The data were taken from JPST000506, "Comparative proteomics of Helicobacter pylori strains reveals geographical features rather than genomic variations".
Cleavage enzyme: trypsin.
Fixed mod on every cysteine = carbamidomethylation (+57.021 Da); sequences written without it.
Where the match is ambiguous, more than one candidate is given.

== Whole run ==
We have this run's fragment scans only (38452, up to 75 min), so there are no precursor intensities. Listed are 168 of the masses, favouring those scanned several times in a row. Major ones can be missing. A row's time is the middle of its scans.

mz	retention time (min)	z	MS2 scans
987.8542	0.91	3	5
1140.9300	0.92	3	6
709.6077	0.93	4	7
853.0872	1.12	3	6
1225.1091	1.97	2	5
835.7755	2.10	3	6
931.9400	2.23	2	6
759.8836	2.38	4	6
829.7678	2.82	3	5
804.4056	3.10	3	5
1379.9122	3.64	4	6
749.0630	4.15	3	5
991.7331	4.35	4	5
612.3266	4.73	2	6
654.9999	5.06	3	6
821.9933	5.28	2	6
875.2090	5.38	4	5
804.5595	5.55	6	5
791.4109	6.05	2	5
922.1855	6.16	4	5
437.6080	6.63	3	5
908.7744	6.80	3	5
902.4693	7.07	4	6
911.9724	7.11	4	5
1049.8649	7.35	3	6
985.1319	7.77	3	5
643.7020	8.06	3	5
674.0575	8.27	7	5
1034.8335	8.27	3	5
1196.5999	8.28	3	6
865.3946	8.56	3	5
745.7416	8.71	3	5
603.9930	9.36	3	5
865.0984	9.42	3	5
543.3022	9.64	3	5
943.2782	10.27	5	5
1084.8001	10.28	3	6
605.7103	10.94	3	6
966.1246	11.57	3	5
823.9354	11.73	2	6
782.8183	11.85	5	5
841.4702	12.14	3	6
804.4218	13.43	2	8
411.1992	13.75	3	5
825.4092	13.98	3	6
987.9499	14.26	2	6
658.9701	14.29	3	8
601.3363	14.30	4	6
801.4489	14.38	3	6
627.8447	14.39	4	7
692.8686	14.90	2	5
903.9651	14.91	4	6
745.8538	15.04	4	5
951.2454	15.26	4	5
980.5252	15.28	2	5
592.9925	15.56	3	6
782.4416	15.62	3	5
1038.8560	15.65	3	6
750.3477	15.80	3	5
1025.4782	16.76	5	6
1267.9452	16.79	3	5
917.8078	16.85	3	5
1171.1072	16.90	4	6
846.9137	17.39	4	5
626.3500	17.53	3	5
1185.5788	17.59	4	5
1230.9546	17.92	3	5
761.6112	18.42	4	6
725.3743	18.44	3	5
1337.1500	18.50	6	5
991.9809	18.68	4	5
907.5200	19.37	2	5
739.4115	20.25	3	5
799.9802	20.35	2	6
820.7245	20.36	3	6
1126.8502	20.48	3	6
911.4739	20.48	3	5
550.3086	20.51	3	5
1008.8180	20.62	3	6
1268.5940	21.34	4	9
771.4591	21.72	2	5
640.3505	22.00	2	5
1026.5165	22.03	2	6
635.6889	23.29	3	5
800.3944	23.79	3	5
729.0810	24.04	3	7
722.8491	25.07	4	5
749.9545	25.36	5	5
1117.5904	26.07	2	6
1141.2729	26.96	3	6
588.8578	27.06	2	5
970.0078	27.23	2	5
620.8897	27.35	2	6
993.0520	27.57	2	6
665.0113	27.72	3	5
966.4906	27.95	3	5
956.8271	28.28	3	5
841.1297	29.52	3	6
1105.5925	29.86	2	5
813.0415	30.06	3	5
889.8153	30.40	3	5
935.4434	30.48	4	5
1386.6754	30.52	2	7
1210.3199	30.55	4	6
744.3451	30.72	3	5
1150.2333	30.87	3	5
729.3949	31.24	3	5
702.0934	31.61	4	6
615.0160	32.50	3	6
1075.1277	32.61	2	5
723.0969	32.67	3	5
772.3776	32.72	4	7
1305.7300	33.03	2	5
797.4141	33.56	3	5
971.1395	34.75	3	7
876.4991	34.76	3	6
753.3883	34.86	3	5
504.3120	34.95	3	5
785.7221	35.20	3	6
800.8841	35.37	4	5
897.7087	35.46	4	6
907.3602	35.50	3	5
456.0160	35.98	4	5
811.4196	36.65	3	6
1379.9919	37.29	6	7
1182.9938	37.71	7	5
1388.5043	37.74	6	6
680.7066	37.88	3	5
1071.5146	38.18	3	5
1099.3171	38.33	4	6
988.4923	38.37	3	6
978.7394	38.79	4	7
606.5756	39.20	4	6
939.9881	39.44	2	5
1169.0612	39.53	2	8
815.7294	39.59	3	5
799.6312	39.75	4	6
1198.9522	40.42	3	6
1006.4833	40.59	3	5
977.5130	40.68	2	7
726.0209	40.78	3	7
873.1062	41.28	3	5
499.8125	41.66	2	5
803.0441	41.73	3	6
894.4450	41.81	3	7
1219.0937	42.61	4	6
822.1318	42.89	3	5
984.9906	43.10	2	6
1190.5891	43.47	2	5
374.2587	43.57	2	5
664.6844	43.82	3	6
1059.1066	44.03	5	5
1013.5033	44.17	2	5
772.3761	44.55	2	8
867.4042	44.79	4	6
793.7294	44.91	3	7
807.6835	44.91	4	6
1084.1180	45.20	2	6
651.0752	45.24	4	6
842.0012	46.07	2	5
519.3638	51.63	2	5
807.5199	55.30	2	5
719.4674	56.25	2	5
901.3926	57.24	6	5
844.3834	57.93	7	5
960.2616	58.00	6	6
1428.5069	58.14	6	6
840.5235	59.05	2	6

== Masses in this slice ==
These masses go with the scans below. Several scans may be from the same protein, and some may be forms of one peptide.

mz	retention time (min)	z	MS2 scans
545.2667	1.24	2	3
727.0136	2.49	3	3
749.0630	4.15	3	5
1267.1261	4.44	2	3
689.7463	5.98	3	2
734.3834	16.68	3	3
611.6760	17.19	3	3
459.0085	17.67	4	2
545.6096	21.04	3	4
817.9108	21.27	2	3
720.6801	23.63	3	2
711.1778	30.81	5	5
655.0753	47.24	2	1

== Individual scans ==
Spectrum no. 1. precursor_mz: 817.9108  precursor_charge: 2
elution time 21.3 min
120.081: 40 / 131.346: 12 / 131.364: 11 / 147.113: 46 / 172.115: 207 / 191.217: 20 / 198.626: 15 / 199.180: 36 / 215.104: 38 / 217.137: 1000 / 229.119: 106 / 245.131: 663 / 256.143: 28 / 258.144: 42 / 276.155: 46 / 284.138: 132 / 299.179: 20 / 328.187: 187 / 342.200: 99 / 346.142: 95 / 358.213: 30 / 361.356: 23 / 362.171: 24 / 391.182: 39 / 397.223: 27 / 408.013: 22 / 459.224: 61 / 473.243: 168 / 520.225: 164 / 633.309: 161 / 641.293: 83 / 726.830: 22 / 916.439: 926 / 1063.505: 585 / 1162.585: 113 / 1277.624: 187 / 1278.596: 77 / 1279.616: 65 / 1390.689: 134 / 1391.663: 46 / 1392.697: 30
What each peak is: 120.081 -> imm(F); 147.113 -> y1; 215.104 -> DV internal; 217.137 -> a2; 229.119 -> ID internal; 245.131 -> b2; 256.143 -> PW-CO internal; 258.144 -> y2-H2O; 276.155 -> y2; 284.138 -> PW internal; 328.187 -> IDV internal; 342.200 -> LID internal; 358.213 -> b3; 362.171 -> DVF internal; 391.182 -> y3; 397.223 -> PWI internal; 459.224 -> DVFP internal; 473.243 -> b4; 520.225 -> y4; 633.309 -> y5; 641.293 -> PWIED internal; 916.439 -> y7; 1063.505 -> y8; 1162.585 -> y9; 1390.689 -> y11
Best hit: MLIDVFPWIEDEK
Assignment confidence: 0.99
Also possible: none
From: Chemotaxis protein CheV1 (cheV1, O24864)

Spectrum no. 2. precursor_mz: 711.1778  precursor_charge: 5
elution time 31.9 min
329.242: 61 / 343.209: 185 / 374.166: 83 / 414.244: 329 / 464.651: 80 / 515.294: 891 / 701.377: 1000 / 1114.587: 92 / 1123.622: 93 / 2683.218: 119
What each peak is: 343.209 -> y3; 414.244 -> y4; 515.294 -> y5; 701.377 -> y6
Best hit: ESVSVAHVEAVSKLPSKEELMGMLLSVWTAPAR
Assignment confidence: 0.60
Also possible: something unlisted (0.40)
From: Large ribosomal subunit protein uL10 (rplJ, P56036), if the peptide is right

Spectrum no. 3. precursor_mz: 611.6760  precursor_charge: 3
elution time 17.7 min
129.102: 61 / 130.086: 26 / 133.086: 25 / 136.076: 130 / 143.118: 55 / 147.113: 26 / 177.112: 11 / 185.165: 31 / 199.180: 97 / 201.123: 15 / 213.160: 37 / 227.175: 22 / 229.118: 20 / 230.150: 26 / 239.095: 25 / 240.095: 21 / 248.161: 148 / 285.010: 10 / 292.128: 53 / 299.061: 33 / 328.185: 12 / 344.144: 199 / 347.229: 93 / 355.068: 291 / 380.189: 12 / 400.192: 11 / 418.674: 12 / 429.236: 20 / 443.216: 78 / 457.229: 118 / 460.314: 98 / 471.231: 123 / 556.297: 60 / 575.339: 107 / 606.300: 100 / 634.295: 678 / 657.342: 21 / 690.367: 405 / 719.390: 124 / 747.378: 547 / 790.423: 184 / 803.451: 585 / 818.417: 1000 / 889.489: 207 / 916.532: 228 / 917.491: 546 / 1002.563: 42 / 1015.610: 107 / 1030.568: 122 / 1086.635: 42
What each peak is: 129.102 -> y1-H2O; 130.086 -> y1-NH3; 136.076 -> imm(Y); 147.113 -> y1; 230.150 -> y2-H2O; 248.161 -> y2; 344.144 -> IDD internal; 400.192 -> b3; 457.229 -> LIDD internal; 471.231 -> b4; 606.300 -> a5; 634.295 -> b5; 747.378 -> b6; 1086.635 -> y10
Best hit: RNEAYIGVLIDDLITK
Assignment confidence: 0.55
Also possible: RNEAYIGLVIDDLITK (0.30)
From: a variant or close relative of tRNA uridine 5-carboxymethylaminomethyl modification enzyme MnmG (mnmG, A0A7K1NYV0), if the peptide is right

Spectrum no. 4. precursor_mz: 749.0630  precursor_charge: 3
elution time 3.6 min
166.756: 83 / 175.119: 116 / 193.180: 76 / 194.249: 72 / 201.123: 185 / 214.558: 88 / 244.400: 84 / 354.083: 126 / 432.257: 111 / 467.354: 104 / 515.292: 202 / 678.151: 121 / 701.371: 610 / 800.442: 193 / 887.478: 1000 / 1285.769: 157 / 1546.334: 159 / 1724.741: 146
What each peak is: 175.119 -> y1; 201.123 -> LS internal; 515.292 -> y5; 701.371 -> y6; 800.442 -> y7; 887.478 -> y8
Best hit: LPSKEELMGM[+15.9949]LLSVWTAPAR
Assignment confidence: 0.50
Also possible: LPSKEELM[+15.9949]GMLLSVWTAPAR (0.35)
From: Large ribosomal subunit protein uL10 (rplJ, P56036)

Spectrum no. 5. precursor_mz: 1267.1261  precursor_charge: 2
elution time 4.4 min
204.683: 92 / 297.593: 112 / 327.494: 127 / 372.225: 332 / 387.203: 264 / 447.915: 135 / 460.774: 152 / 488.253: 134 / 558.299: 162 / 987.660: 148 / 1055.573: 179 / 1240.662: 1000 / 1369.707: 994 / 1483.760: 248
What each peak is: 372.225 -> y3; 387.203 -> b3; 558.299 -> y4; 1055.573 -> y9-NH3; 1240.662 -> y11; 1369.707 -> y12
Best hit: SLWMFEEQIEPATALTQWPQK
Assignment confidence: 0.90
Also possible: none
From: 4Fe-4S binding protein (porD, G5EAS0)

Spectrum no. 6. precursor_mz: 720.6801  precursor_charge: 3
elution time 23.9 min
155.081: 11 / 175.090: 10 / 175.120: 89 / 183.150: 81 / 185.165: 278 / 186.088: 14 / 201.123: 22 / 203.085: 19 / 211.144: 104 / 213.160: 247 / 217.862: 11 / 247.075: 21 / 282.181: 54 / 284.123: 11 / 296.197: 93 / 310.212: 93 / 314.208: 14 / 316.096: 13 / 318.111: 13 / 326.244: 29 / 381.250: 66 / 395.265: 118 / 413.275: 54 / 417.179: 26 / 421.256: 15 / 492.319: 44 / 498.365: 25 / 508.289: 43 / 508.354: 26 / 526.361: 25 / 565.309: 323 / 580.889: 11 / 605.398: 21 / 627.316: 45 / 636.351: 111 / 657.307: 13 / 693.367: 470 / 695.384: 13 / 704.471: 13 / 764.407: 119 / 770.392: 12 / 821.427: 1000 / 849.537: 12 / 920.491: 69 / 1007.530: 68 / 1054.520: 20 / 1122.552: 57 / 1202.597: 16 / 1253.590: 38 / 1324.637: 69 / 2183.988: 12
What each peak is: 175.120 -> y1; 417.179 -> b4-H2O; 627.316 -> b6-H2O; 657.307 -> y5; 770.392 -> y6; 1054.520 -> y8; 1253.590 -> b11
Best hit: EGFTPLENAFFHITYSMR
Assignment confidence: 0.90
Also possible: none
From: Tetratricopeptide repeat protein (HGK51_06095, A0ABD7CEC8)
Probably co-isolated: LVLSLPLVAMDSVGAGAGSFVR, 3+, precursor 720.40. Ions: 213.160 -> b2; 326.244 -> b3; 413.275 -> b4; 421.256 -> y3; 508.289 -> y4; 526.361 -> b5; 565.309 -> y5; 636.351 -> y6; 693.367 -> y7; 764.407 -> y8; 821.427 -> y9; 1007.530 -> y11; 1324.637 -> y14

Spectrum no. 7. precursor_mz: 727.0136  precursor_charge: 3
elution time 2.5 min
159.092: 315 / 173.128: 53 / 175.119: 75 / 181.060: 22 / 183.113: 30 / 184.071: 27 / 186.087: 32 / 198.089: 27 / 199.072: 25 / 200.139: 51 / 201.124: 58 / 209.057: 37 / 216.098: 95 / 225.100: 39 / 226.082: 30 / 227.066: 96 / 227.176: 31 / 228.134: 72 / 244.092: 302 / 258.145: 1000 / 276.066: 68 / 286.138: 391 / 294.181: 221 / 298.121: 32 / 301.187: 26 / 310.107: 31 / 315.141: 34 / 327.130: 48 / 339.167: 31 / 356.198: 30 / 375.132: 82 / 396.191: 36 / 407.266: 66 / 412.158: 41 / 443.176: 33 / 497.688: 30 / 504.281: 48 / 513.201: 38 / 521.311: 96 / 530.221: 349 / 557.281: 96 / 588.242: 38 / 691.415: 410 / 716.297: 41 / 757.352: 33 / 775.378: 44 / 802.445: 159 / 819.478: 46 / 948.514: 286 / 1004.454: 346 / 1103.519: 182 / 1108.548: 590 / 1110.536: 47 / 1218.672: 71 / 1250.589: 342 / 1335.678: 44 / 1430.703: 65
What each peak is: 159.092 -> imm(W); 186.087 -> NA internal; 200.139 -> NL-CO internal; 216.098 -> a2; 226.082 -> b2-H2O; 227.066 -> b2-NH3; 228.134 -> NL internal; 244.092 -> b2; 294.181 -> y2; 327.130 -> b3-H2O; 407.266 -> y3; 504.281 -> y4-NH3; 513.201 -> b5-NH3; 521.311 -> y4; 530.221 -> b5; 691.415 -> y6; 716.297 -> b6; 802.445 -> y7-NH3; 819.478 -> y7; 948.514 -> y8; 1108.548 -> y9; 1335.678 -> y11
Best hit: DQTNAWQNLCEQGLNLFK
Assignment confidence: 0.99
Also possible: none
From: Tetratricopeptide repeat protein (HGK51_06095, A0ABD7CEC8)

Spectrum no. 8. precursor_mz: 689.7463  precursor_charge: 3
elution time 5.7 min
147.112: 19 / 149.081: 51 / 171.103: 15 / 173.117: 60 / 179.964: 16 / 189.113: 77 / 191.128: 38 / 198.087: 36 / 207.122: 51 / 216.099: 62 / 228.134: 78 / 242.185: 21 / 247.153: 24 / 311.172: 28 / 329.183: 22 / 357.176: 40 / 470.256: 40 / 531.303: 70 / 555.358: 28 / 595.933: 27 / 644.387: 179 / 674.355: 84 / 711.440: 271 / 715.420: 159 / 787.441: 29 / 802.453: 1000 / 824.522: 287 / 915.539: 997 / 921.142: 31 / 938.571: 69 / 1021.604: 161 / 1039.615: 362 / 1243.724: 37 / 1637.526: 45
What each peak is: 147.112 -> y1; 198.087 -> NT-H2O internal; 216.099 -> NT internal; 228.134 -> LN internal; 242.185 -> b2; 311.172 -> LNT-H2O internal; 329.183 -> LNT internal; 357.176 -> LNE internal; 531.303 -> y4; 644.387 -> y5; 711.440 -> b6; 715.420 -> y6; 802.453 -> y7; 824.522 -> b7; 915.539 -> y8; 938.571 -> b8; 1021.604 -> b9-H2O; 1039.615 -> b9; 1243.724 -> y11
Best hit: KLNEIILNTILSALNNRK
Assignment confidence: 0.99
Also possible: none
From: Ferrochelatase (hemH, A0A2T6SMW8)

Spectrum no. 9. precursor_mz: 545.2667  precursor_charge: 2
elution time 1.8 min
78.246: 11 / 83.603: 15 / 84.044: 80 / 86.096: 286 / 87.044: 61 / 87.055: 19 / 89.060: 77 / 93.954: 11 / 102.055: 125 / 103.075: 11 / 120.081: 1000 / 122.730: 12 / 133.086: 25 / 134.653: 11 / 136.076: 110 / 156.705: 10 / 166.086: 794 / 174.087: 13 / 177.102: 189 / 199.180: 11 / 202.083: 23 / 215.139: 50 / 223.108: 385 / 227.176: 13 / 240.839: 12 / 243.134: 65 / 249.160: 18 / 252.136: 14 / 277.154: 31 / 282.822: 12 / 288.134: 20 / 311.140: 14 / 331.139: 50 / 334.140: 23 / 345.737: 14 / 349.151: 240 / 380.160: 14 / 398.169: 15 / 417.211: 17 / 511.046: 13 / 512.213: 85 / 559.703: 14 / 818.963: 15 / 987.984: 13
What each peak is: 84.044 -> imm(E-H2O); 86.096 -> imm(L/I); 87.055 -> a1; 102.055 -> imm(E); 120.081 -> imm(F); 136.076 -> imm(Y); 166.086 -> y1; 174.087 -> a2; 199.180 -> LL-CO internal; 202.083 -> b2; 215.139 -> LE-CO internal; 223.108 -> y2; 227.176 -> LL internal; 243.134 -> LE internal; 249.160 -> YL-CO internal; 277.154 -> YL internal; 311.140 -> FY internal; 331.139 -> b3-H2O; 334.140 -> y3-H2O; 349.151 -> b3; 380.160 -> SFY-H2O internal; 398.169 -> SFY internal; 512.213 -> b4
Best hit: NSFYLLEGF
Assignment confidence: 0.98
Also possible: none
From: Metalloendopeptidase like protein (NCTC13338_01021, A0A377IRH3)

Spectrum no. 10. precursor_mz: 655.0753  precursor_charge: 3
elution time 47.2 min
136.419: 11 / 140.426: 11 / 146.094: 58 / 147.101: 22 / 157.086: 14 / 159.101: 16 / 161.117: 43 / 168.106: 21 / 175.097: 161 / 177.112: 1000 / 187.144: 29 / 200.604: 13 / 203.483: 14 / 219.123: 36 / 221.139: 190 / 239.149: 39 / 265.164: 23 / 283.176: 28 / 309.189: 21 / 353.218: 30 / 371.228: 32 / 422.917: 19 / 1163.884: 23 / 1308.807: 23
What each peak is: -
Best hit: unidentified

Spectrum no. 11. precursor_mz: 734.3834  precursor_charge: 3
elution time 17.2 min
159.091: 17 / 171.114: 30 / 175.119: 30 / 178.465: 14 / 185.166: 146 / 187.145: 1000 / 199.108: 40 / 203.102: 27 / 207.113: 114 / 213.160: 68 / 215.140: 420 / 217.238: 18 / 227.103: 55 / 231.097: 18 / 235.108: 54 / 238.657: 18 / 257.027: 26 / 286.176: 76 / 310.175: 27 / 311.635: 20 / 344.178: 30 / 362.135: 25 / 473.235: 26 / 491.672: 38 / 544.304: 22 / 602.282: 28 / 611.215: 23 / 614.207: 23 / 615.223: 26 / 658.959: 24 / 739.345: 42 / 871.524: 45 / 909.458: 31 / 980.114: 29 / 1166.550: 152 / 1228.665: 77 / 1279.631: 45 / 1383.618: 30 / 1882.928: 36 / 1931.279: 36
What each peak is: 171.114 -> GI internal; 187.145 -> a2; 207.113 -> AY-CO internal; 215.140 -> b2; 235.108 -> AY internal; 286.176 -> b3; 310.175 -> y2; 473.235 -> y3; 602.282 -> y4; 739.345 -> y5; 909.458 -> y7; 1166.550 -> y9; 1279.631 -> y10
Best hit: TLAYMTKIIEQGIHEYYK
Assignment confidence: 0.35
Also possible: TLAYMTKLLEQGIHEYYK (0.30); TLAYMTKILEQGIHEYYK (0.30)
From: Chemotaxis protein (BB432_07480, A0AAX0RIZ2)

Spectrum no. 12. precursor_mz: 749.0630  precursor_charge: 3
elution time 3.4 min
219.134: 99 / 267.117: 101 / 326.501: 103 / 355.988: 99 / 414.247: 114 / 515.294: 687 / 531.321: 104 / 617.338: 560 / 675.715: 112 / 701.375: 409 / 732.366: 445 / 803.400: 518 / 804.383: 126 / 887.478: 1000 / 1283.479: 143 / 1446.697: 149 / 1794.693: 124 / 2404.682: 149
What each peak is: 414.247 -> y4; 515.294 -> y5; 701.375 -> y6; 887.478 -> y8
Best hit: LPSKEELMGM[+15.9949]LLSVWTAPAR
Assignment confidence: 0.30
Also possible: LPSKEELM[+15.9949]GMLLSVWTAPAR (0.25); something unlisted (0.45)
From: Large ribosomal subunit protein uL10 (rplJ, P56036), if the peptide is right

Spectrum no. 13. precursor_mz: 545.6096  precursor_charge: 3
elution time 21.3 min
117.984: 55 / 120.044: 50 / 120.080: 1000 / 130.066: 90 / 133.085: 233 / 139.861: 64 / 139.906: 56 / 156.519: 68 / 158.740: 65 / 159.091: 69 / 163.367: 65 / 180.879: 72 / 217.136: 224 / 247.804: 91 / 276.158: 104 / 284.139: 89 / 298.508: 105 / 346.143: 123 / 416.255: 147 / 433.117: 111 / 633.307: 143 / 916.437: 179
Same neutral mass as scan 1, at another charge and at about the same time. The peaks in common include scan 1's y2, y5 and y7.
What each peak is: 120.080 -> imm(F); 130.066 -> y2-NH3 2+; 159.091 -> imm(W); 217.136 -> a2; 276.158 -> y2; 284.139 -> PW internal; 633.307 -> y5; 916.437 -> y7
Best hit: MLIDVFPWIEDEK
Assignment confidence: 0.90
Also possible: none
From: Chemotaxis protein CheV1 (cheV1, O24864)

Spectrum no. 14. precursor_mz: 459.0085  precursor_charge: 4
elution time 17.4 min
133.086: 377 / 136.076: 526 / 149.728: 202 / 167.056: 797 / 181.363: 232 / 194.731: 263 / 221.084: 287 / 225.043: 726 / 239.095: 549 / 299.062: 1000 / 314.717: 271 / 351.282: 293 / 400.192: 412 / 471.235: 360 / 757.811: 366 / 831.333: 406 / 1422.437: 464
What each peak is: 136.076 -> imm(Y); 400.192 -> b3; 471.235 -> b4
Best hit: RNEAYIGVLIDDLITK
Assignment confidence: 0.60
Also possible: something unlisted (0.40)
From: a variant or close relative of tRNA uridine 5-carboxymethylaminomethyl modification enzyme MnmG (mnmG, A0A7K1NYV0), if the peptide is right

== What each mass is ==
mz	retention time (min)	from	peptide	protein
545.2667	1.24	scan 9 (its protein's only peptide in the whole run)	NSFYLLEGF	Metalloendopeptidase like protein (A0A377IRH3) (rests on one peptide)
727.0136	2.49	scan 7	DQTNAWQNLCEQGLNLFK	Tetratricopeptide repeat protein (A0ABD7CEC8)
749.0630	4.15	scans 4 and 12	LPSKEELMGM[+15.9949]LLSVWTAPAR (site uncertain)	rplJ
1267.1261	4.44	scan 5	SLWMFEEQIEPATALTQWPQK	porD
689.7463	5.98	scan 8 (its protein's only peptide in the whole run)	KLNEIILNTILSALNNRK	hemH (rests on one peptide)
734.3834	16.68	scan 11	TLAYMTKIIEQGIHEYYK (I or L uncertain)	Chemotaxis protein (A0AAX0RIZ2)
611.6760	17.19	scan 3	RNEAYIGVLIDDLITK (uncertain)	a variant or close relative of mnmG, if the peptide is right
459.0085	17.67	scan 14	RNEAYIGVLIDDLITK (uncertain)	a variant or close relative of mnmG, if the peptide is right
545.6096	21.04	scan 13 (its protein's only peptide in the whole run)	MLIDVFPWIEDEK	cheV1 (rests on one peptide)
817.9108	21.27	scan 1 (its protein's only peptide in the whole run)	MLIDVFPWIEDEK	cheV1 (rests on one peptide)
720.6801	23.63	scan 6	EGFTPLENAFFHITYSMR	Tetratricopeptide repeat protein (A0ABD7CEC8)
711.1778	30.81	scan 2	ESVSVAHVEAVSKLPSKEELMGMLLSVWTAPAR (uncertain)	rplJ, if the peptide is right
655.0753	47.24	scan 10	no label	-

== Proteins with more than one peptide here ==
- Scans 6 and 7: 2 peptides of Tetratricopeptide repeat protein (HGK51_06095, A0ABD7CEC8). These scans cover residues 84-101 and 782-799 of its 803 residues.